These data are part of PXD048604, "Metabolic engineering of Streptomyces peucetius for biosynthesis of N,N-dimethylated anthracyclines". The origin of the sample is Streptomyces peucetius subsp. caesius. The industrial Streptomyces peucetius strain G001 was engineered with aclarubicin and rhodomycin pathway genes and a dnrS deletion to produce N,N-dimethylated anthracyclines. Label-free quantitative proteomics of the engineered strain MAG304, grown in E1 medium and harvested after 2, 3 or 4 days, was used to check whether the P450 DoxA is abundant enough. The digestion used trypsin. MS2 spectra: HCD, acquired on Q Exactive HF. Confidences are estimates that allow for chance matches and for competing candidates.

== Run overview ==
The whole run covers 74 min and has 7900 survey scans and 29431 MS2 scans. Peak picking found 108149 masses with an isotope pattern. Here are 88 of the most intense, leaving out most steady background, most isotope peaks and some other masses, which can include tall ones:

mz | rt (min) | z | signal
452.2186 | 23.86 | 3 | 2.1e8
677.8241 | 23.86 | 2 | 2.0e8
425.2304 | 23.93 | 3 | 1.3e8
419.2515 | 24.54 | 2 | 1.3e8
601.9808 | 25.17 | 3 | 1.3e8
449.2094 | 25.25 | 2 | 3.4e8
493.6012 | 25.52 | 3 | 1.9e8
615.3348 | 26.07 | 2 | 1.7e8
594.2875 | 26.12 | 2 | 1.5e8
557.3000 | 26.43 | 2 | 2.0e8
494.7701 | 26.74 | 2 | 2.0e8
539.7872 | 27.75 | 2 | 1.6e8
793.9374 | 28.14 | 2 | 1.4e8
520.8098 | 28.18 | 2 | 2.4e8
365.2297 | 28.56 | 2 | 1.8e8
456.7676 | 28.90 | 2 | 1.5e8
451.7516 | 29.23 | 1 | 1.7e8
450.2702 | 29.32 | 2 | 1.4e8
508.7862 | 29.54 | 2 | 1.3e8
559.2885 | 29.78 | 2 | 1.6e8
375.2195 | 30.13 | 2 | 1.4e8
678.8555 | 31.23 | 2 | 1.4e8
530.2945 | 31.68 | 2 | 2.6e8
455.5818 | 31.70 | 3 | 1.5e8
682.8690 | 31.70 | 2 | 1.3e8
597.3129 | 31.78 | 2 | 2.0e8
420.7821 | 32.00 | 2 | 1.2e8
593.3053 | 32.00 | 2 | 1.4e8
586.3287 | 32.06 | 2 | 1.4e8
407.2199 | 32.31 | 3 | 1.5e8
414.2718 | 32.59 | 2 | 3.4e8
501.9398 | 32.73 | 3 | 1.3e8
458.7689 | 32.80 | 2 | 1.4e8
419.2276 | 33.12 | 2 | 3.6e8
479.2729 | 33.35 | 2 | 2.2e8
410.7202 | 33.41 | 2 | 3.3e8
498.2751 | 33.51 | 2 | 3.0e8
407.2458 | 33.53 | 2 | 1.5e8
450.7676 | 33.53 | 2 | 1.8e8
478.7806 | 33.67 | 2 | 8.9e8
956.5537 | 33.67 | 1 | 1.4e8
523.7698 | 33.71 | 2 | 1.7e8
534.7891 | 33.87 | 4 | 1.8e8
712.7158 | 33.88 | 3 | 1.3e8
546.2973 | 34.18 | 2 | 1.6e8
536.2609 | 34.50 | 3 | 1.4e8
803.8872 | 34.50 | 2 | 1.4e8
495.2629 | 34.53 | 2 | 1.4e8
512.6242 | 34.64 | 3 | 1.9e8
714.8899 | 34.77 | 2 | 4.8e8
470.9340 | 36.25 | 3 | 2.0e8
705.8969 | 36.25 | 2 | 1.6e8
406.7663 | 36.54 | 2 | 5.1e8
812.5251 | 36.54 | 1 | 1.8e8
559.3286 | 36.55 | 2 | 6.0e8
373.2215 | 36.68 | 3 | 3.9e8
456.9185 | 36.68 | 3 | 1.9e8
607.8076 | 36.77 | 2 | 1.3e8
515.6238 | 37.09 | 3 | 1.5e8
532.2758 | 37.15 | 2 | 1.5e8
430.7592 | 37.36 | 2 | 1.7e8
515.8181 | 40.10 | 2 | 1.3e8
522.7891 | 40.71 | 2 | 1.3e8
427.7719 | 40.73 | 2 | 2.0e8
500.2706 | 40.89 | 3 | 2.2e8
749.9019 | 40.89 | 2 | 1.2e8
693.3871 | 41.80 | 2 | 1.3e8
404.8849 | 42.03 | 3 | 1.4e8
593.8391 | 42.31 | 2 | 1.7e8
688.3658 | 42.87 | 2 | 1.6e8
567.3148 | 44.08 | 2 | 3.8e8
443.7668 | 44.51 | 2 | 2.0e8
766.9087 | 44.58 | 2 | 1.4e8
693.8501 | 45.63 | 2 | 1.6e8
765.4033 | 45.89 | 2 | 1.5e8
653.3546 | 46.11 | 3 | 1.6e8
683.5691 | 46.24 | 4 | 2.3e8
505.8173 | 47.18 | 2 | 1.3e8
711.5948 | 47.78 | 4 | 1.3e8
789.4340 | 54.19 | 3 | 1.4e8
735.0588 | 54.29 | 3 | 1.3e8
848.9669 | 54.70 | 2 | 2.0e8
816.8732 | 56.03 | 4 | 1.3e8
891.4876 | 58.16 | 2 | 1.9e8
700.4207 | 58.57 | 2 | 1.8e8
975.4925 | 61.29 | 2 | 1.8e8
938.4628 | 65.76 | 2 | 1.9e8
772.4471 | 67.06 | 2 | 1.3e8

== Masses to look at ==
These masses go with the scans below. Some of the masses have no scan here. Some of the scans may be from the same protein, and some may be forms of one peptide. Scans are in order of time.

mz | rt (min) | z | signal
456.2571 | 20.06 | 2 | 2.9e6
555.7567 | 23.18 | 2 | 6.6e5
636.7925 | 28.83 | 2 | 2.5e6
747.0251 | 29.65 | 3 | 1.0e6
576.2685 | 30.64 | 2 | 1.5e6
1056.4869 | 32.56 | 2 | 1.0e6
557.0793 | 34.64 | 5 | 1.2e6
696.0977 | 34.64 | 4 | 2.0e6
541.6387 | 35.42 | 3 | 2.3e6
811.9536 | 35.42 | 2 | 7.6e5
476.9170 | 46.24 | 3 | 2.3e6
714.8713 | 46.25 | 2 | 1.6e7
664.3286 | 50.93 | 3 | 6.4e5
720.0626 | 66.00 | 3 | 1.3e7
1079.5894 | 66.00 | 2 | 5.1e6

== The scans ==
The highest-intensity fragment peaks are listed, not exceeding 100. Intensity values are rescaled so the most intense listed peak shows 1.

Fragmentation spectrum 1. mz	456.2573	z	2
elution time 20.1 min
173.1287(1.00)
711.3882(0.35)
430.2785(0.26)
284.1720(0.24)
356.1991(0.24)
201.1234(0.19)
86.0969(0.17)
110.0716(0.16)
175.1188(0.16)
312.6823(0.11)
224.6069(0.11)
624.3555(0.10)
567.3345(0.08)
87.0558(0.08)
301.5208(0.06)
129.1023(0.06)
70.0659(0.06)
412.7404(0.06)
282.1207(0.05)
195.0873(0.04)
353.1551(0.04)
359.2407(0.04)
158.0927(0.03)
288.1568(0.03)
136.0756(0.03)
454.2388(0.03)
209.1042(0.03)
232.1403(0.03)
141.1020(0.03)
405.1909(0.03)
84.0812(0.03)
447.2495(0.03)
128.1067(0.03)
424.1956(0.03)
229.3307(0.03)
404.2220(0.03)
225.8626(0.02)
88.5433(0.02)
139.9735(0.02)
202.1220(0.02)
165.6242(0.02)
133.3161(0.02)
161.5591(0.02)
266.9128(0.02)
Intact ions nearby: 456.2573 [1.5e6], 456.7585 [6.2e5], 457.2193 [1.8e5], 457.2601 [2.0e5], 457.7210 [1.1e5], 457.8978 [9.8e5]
Possible identities:
- SLSGHAALR (0.99)
Interpreted peaks:
ion	m/z
y1	175.12
y3	359.24
y4	430.28
y5	567.33
y5^2+	284.17
y6	624.36
y6^2+	312.68
y7	711.39
y7^2+	356.20
y8^2+	412.74
b2	201.12
b3	288.16
y1-17	158.09
y8-17^2+	404.22
a2	173.13
parent-18^2+	447.25
internal GH	195.09
internal HA	209.10
internal SGH	282.12
internal SGHA	353.16
imm. L/I	86.10
imm. H	110.07

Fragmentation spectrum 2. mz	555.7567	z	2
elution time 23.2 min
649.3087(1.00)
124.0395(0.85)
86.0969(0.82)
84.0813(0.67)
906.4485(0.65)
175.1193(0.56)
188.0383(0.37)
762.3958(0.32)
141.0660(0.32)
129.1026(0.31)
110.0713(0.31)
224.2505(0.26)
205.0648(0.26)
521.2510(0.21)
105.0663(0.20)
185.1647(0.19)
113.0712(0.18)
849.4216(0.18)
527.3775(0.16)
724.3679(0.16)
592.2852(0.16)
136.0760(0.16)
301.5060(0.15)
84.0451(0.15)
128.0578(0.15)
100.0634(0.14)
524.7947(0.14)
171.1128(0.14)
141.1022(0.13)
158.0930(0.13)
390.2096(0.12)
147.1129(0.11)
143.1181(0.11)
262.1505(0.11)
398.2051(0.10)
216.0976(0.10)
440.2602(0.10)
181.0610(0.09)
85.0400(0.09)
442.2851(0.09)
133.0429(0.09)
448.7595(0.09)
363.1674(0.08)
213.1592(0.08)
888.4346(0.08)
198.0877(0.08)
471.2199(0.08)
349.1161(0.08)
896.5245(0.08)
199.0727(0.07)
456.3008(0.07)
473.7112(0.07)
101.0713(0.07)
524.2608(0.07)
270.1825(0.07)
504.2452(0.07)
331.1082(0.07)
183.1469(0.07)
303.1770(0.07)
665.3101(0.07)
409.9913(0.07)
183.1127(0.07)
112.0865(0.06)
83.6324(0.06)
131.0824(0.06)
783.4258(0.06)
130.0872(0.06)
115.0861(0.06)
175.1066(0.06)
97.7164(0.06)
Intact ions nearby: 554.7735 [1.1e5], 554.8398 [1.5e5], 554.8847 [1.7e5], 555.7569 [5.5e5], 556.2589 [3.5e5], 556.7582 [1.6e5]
Possible identities:
- GM[+15.9949]GSLGAMQSR (0.99)
Interpreted peaks:
ion	m/z
y1	175.12
y2	262.15
y3	390.21
y4	521.25
y5	592.29
y6	649.31
y7	762.40
y8	849.42
y9	906.45
b2	205.06
b4	349.12
y1-17	158.09
y9-18	888.43
b2-64	141.07
b3-64	198.09
b4-18	331.11
b5-64	398.21
imm. Q-17	84.05
imm. L/I	86.10
imm. Q	101.07
imm. R-17	112.09

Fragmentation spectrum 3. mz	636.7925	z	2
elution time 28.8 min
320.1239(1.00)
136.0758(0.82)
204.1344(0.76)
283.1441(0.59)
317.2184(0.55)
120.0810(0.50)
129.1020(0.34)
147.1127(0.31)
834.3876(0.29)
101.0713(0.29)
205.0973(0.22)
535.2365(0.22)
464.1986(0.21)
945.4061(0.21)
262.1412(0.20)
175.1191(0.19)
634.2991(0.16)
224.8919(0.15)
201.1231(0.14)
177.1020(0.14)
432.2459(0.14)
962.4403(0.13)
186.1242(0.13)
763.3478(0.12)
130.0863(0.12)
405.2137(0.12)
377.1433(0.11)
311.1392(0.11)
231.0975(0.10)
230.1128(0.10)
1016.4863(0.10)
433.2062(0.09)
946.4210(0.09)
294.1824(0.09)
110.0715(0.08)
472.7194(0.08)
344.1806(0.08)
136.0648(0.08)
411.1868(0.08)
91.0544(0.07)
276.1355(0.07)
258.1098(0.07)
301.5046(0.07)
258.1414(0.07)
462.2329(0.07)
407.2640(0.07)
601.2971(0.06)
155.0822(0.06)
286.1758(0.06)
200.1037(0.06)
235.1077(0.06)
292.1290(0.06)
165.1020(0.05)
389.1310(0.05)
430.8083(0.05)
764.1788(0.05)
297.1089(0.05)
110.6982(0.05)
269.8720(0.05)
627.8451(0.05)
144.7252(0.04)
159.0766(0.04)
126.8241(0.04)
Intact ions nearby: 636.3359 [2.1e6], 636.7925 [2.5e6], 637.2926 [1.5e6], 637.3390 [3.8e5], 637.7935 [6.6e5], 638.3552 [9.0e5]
Possible identities:
- YFQAEVASDDK (0.99)
Interpreted peaks:
ion	m/z
y1	147.11
y2	262.14
y4	464.20
y5	535.24
y6	634.30
y7	763.35
y8	834.39
y9	962.44
b2	311.14
y1-18	129.10
y1-17	130.09
y9-17	945.41
y9-18^2+	472.72
a2	283.14
internal ASDD	389.13
imm. Q	101.07
imm. F	120.08
imm. Y	136.08

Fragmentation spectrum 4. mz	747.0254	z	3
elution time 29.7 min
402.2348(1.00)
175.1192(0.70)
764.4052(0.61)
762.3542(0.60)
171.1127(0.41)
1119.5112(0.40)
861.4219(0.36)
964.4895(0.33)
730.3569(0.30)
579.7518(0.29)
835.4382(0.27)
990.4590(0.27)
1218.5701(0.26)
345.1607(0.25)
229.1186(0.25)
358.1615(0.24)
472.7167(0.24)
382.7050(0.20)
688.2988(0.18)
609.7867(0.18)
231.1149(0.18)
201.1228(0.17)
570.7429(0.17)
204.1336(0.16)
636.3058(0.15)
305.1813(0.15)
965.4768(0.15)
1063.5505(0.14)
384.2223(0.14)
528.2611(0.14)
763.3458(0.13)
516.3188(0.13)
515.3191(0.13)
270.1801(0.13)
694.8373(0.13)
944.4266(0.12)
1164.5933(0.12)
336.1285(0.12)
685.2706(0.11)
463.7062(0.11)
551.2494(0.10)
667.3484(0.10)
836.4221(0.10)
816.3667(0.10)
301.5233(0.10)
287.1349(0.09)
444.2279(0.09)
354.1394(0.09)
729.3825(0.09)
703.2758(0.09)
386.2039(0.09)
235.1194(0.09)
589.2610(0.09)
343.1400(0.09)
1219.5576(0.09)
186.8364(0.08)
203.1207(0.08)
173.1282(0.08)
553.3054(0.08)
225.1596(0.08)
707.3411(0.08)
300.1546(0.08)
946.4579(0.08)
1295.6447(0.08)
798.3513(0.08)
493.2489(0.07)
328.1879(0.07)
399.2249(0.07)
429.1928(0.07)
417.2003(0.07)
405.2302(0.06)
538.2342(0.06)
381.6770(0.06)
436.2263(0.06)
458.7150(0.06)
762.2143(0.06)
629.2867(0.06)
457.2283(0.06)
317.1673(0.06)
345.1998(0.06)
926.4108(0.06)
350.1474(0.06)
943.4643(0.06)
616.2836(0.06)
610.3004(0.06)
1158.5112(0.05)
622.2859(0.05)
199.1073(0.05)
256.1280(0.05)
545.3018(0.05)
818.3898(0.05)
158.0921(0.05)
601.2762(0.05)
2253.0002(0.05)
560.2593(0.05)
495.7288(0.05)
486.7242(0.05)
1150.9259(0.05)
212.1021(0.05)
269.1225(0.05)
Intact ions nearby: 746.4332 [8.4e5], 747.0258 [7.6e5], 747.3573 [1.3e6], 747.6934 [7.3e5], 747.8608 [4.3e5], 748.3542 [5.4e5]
Possible identities:
- ESHPHDIQMTVEAPNYSRK (0.99)
Interpreted peaks:
ion	m/z
y4	553.31
y5	667.35
y6	764.41
y6^2+	382.71
y7	835.44
y8	964.49
y9	1063.55
y10	1164.59
y11	1295.64
y16^2+	943.46
b3	354.14
b6	703.28
b7	816.37
b8	944.43
b8^2+	472.72
b9^2+	538.23
y8-18	946.46
b3-18	336.13
b6-18	685.27
b6-18^2+	343.14
b7-18	798.35
b8-18	926.41
b8-18^2+	463.71
b10-18	1158.51
b10-18^2+	579.75
b11-18^2+	629.29
internal VEA	300.15
internal PHD	350.15

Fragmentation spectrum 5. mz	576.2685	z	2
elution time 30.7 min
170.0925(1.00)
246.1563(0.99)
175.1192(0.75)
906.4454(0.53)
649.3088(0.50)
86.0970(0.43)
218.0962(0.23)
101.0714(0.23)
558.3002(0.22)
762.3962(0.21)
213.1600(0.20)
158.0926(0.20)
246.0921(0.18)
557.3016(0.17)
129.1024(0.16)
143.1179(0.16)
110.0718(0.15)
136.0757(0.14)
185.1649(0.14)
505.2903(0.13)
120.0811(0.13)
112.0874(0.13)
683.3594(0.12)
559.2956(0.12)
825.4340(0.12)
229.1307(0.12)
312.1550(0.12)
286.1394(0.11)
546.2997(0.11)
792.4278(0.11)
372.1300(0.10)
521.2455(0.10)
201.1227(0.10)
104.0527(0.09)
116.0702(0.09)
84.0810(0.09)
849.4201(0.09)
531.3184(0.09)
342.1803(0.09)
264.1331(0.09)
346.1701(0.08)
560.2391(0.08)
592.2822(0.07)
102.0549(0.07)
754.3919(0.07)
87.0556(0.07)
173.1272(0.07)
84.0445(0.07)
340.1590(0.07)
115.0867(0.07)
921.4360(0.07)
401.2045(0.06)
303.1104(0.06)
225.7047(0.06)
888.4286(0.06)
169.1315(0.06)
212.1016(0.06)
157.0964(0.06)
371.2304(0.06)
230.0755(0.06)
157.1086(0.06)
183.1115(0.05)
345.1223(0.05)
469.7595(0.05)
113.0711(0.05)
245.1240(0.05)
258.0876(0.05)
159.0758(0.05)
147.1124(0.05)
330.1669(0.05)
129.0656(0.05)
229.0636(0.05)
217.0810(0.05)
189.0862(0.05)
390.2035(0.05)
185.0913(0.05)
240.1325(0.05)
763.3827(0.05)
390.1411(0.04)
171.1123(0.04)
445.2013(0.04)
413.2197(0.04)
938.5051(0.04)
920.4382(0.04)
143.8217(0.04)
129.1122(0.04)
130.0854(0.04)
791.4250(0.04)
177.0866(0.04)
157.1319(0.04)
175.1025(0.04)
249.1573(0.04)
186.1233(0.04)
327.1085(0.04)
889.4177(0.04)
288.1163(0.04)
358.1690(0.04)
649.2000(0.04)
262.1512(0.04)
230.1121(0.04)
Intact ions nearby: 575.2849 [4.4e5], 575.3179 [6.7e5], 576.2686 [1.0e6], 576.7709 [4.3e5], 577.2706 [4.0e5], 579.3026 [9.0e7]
Possible identities:
- GM[+57.0215]GSLGAMQSR (0.40)
- [+57.0215]-GMGSLGAMQSR (0.30)
Interpreted peaks (top candidate):
ion	m/z
y1	175.12
y2	262.15
y3	390.20
y4	521.25
y5	592.28
y6	649.31
y7	762.40
y8	849.42
y9	906.45
b2	246.09
b3	303.11
b4	390.14
b6	560.24
y1-18	157.11
y1-17	158.09
y2-17	245.12
y9-18	888.43
y9-17	889.42
b4-18	372.13
a2	218.10
imm. Q-17	84.04
imm. L/I	86.10
imm. Q	101.07
imm. M	104.05
imm. R-17	112.09
imm. R	129.11

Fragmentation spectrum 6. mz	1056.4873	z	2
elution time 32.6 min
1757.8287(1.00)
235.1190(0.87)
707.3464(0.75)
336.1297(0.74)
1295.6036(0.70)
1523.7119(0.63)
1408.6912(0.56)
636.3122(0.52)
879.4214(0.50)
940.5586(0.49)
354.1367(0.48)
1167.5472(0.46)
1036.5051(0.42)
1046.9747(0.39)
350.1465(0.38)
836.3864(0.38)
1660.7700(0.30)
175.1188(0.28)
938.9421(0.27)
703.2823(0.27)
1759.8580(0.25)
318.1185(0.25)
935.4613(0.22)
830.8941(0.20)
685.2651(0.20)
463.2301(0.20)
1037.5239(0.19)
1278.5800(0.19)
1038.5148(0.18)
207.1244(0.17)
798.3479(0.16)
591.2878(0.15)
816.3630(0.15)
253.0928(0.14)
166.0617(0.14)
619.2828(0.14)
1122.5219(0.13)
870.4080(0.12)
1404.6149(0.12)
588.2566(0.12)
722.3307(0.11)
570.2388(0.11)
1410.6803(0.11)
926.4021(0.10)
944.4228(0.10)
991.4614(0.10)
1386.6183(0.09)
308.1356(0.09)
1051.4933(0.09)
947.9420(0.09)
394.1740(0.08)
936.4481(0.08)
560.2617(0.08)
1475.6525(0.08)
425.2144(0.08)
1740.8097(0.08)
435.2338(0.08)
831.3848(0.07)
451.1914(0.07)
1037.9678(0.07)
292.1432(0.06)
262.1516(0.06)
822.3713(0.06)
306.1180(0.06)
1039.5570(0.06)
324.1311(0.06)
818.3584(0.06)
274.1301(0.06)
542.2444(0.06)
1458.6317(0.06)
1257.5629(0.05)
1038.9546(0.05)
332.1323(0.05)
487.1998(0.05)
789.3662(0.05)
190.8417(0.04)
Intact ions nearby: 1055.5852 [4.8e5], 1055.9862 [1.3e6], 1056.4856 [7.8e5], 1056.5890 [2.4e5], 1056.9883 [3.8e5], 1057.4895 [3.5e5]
Possible identities:
- ESHPHDIQMTVEAPNYSR selected as M+1 (0.99)
Interpreted peaks:
ion	m/z
y1	175.12
y2	262.15
y3	425.21
y5	636.31
y6	707.35
y7	836.39
y8	935.46
y9	1036.51
y10	1167.55
y11	1295.60
y12	1408.69
y13	1523.71
y14	1660.77
y14^2+	830.89
y15	1757.83
y15^2+	879.42
y16^2+	947.94
y17^2+	991.46
b3	354.14
b4	451.19
b5	588.26
b6	703.28
b7	816.36
b8	944.42
b12	1404.61
b13	1475.65
y5-17	619.28
y11-17	1278.58
y14-17^2+	822.37
y15-17	1740.81
y15-18^2+	870.41
y16-18^2+	938.94
b3-18	336.13
b5-18	570.24
b6-18	685.27
b7-18	798.35
b8-18	926.40
b11-18	1257.56
b12-18	1386.62
b13-17	1458.63
parent-18^2+	1046.97
internal HP-28	207.12
internal HP	235.12
internal HD	253.09
internal PHD	350.15
internal PHDI	463.23
internal PHDIQ	591.29
internal PHDIQM	722.33

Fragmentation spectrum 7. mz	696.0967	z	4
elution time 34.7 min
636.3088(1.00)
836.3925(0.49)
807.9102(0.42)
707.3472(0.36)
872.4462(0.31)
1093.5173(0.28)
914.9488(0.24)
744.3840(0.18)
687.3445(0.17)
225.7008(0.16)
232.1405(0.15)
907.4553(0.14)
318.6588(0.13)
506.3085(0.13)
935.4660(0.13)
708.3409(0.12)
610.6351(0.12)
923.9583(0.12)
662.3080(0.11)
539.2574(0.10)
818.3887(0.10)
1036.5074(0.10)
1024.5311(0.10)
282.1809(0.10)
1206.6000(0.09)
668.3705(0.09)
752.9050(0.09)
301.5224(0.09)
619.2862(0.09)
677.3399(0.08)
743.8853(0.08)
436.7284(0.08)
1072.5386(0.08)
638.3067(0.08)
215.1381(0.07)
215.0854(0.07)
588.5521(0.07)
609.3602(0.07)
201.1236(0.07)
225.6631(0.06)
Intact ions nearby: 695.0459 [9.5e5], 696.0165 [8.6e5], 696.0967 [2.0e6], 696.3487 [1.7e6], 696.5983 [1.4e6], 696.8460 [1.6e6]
Possible identities:
- ITSAGLKESHPHDIQMTVEAPNYSR (0.90)
Interpreted peaks:
ion	m/z
y4	539.26
y5	636.31
y5^2+	318.66
y6	707.35
y7	836.39
y8	935.47
y9	1036.51
b2	215.14
b13^2+	687.34
b14^2+	743.89
b15^2+	807.91
b17^2+	923.96
y5-17	619.29
b17-18^2+	914.95
internal TV	201.12

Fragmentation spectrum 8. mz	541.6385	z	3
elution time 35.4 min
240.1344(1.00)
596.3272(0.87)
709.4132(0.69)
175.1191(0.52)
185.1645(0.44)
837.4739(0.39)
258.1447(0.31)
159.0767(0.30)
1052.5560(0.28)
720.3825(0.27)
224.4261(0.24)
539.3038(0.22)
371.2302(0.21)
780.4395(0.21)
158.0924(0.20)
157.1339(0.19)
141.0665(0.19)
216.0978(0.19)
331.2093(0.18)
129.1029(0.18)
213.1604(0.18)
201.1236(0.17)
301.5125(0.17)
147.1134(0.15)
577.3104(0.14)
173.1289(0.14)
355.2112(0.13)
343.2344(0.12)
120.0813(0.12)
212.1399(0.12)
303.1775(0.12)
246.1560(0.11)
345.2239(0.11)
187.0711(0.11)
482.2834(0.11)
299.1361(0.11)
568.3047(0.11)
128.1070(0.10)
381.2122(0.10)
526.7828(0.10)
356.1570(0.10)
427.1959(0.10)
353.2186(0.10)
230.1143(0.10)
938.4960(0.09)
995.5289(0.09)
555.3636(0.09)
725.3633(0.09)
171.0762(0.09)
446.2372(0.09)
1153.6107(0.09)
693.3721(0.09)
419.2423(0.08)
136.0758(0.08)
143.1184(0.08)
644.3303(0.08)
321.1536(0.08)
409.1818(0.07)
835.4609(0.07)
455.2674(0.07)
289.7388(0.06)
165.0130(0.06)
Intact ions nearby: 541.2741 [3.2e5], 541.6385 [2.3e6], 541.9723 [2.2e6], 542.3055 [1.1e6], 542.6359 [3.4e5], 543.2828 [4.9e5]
Possible identities:
- GTVLVTGGTGALGGHVAR (0.99)
Interpreted peaks:
ion	m/z
y1	175.12
y2	246.16
y3	345.22
y4	482.28
y5	539.30
y6	596.33
y7	709.41
y7^2+	355.21
y8	780.44
y9	837.47
y9^2+	419.24
y11	995.53
y12	1052.56
y12^2+	526.78
y13	1153.61
y13^2+	577.31
b2	159.08
b3	258.14
b4	371.23
y1-17	158.09
y13-18^2+	568.30
b2-18	141.07
b3-18	240.13
b4-18	353.22
a4	343.23
internal TV-28	173.13
internal VL-28	185.16
internal TV	201.12
internal VL	213.16
internal TGG	216.10
internal TGA	230.11

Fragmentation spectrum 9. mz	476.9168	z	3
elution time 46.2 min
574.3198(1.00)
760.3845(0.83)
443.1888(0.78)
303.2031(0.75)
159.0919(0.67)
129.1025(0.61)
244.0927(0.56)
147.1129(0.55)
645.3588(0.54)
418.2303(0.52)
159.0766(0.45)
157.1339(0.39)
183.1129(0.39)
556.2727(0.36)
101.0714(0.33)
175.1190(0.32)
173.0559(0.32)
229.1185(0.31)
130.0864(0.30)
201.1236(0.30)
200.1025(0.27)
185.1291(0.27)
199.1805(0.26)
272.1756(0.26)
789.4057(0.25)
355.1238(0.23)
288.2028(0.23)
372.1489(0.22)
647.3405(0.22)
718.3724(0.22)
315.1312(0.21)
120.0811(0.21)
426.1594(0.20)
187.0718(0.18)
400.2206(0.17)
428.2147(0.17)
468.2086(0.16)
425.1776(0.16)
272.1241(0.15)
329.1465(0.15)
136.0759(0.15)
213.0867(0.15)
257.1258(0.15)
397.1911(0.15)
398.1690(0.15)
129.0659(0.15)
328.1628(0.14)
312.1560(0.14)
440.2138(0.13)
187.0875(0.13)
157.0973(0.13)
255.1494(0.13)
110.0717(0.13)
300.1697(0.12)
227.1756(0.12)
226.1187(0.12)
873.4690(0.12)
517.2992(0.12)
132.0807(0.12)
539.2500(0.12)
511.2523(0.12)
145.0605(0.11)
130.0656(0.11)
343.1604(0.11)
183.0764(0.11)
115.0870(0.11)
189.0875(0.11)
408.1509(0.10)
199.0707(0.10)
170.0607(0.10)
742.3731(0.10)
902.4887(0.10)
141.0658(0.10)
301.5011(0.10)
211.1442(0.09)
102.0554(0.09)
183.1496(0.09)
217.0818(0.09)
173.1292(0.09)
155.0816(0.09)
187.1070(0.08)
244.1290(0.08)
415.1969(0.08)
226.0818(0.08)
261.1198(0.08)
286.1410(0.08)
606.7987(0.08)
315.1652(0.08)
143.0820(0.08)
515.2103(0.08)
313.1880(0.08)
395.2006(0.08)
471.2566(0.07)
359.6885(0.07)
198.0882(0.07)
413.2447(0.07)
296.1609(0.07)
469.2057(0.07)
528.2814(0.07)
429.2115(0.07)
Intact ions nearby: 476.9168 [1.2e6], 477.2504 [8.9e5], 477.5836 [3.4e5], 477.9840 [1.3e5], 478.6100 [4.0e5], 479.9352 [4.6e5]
Possible identities:
- DGAQALIDAGVDGVK (0.99)
Interpreted peaks:
ion	m/z
y1	147.11
y3	303.20
y4	418.23
y5	517.30
y6	574.32
y7	645.36
y8	760.38
y9	873.47
b2	173.06
b3	244.09
b4	372.15
b5	443.19
b6	556.27
y1-18	129.10
y1-17	130.09
y4-18	400.22
y8-18	742.37
b3-18	226.08
b4-17	355.12
b5-18	425.18
b5-17	426.16
b6-17	539.25
a2	145.06
a5	415.20
a6	528.28
internal GAQ	257.13
internal GVD	272.12
internal QAL	313.19
internal GAQA	328.16
internal GVDG	329.15
internal DAGV	343.16
imm. Q	101.07

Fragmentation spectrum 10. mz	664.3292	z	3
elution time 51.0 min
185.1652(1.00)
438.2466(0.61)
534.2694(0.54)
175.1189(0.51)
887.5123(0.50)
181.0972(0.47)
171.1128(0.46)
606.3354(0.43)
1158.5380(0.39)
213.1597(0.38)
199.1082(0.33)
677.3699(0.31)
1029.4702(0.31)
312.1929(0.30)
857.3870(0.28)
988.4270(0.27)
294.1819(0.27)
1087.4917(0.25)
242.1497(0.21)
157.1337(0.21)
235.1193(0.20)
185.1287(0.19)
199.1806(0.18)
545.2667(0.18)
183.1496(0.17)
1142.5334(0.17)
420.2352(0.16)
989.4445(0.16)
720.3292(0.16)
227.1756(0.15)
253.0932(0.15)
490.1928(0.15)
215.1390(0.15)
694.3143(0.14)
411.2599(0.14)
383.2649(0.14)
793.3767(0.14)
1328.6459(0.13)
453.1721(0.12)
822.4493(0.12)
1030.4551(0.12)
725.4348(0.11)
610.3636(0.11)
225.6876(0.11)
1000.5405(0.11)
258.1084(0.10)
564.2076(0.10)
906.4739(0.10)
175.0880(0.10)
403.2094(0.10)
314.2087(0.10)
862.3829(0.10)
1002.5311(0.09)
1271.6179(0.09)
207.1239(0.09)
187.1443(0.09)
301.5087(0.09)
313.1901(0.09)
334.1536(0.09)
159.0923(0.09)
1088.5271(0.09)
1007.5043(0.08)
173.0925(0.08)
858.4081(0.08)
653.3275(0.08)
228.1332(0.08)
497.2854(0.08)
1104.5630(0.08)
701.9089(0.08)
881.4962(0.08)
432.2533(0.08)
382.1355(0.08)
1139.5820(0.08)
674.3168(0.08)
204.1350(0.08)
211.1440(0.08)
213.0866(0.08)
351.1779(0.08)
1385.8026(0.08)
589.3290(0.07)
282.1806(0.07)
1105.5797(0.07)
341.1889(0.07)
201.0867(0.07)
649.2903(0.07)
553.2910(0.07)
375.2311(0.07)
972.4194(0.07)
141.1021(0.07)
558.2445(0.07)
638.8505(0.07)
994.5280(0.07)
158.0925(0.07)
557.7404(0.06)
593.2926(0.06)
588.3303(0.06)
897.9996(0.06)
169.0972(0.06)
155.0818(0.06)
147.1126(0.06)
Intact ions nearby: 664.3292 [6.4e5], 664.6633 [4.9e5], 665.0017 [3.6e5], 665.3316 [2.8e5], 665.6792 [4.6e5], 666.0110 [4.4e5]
Possible identities:
- VIEGTYGIAVMHADFPDR (0.99)
Interpreted peaks:
ion	m/z
y1	175.12
y4	534.27
y5	649.29
y6	720.33
y7	857.39
y8	988.43
y9	1087.49
y10	1158.54
y11	1271.62
y12	1328.65
b2	213.16
y1-17	158.09
a2	185.17
a3	314.21
internal GIA	242.15

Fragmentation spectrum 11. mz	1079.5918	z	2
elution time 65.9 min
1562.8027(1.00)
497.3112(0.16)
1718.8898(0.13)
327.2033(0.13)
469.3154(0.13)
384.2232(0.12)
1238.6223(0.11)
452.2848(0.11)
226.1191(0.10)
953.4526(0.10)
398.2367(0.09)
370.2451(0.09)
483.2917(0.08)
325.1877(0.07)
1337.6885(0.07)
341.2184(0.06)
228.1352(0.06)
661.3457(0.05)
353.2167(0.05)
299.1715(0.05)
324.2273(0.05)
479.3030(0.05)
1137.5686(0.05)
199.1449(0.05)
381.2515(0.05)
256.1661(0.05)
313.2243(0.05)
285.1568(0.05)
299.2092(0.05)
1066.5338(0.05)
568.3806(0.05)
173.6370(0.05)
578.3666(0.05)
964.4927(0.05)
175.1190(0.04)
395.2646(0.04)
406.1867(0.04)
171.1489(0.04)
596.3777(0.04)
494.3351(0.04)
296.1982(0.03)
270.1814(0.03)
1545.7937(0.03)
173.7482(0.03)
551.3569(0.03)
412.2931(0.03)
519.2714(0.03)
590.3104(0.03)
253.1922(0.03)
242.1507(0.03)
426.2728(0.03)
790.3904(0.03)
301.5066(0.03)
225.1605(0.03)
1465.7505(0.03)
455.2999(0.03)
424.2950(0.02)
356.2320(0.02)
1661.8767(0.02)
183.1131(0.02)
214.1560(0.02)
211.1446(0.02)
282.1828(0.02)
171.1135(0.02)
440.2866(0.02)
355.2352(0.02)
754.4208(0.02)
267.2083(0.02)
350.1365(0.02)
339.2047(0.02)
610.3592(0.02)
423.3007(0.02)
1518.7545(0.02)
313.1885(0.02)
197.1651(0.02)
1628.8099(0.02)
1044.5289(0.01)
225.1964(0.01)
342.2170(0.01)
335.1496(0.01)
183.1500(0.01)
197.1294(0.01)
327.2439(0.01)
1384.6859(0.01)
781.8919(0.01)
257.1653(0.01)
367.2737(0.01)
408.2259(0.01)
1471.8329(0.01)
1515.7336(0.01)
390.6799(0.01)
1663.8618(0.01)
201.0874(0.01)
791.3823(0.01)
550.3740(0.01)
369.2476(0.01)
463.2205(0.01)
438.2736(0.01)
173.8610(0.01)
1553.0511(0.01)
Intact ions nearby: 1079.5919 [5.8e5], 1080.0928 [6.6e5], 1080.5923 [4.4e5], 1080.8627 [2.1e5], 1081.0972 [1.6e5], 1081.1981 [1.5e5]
Possible identities:
- VVAGIGVPQVTAIYEAALAC[+57.0215]R (0.99)
Interpreted peaks:
ion	m/z
y1	175.12
y2	335.15
y3	406.19
y4	519.27
y5	590.31
y6	661.35
y7	790.39
y8	953.45
y9	1066.53
y10	1137.57
y11	1238.62
y12	1337.69
y13	1465.75
y14	1562.80
y15	1661.88
y16	1718.89
b2	199.14
b3	270.18
b4	327.20
b5	440.29
b6	497.31
b7	596.38
b6-18	479.30
b7-18	578.37
a2	171.15
a4	299.21
a5	412.29
a6	469.32
a7	568.38
internal VA	171.11
internal VP	197.13
internal EA	201.09
internal PQ	226.12
internal QV	228.14
internal AGI	242.15
internal AAL	256.17
internal AGIG	299.17
internal VPQ	325.19
internal VAGI	341.22
internal PQVTAI	610.36

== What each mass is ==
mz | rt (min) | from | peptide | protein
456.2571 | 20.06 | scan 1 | SLSGHAALR | -
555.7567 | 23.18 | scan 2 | GM[+15.9949]GSLGAMQSR | guaB
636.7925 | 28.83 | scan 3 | YFQAEVASDDK | guaB
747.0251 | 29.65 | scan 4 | ESHPHDIQMTVEAPNYSRK | guaB
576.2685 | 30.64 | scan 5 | GM[+57.0215]GSLGAMQSR (only a guess) | guaB, if the peptide is right
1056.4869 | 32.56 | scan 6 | ESHPHDIQMTVEAPNYSR selected as M+1 | guaB
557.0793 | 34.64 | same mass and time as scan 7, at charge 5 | ITSAGLKESHPHDIQMTVEAPNYSR | guaB
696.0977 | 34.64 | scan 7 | ITSAGLKESHPHDIQMTVEAPNYSR | guaB
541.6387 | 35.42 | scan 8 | GTVLVTGGTGALGGHVAR | -
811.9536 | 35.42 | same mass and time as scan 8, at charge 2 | GTVLVTGGTGALGGHVAR | -
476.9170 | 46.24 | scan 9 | DGAQALIDAGVDGVK | guaB
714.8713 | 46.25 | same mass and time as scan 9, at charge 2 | DGAQALIDAGVDGVK | guaB
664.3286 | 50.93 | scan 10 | VIEGTYGIAVMHADFPDR | -
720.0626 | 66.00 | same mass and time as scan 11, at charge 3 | VVAGIGVPQVTAIYEAALAC[+57.0215]R | guaB
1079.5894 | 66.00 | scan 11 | VVAGIGVPQVTAIYEAALAC[+57.0215]R | guaB

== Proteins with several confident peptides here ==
- Scans 2, 3, 4, 6, 7, 9 and 11: 7 peptides of Inosine-5'-monophosphate dehydrogenase (guaB, A0ABY6IA49). These scans cover residues 287-301, 314-334, 392-402, 413-423 and 474-499 of its 499 residues. Scan 5 may belong here too.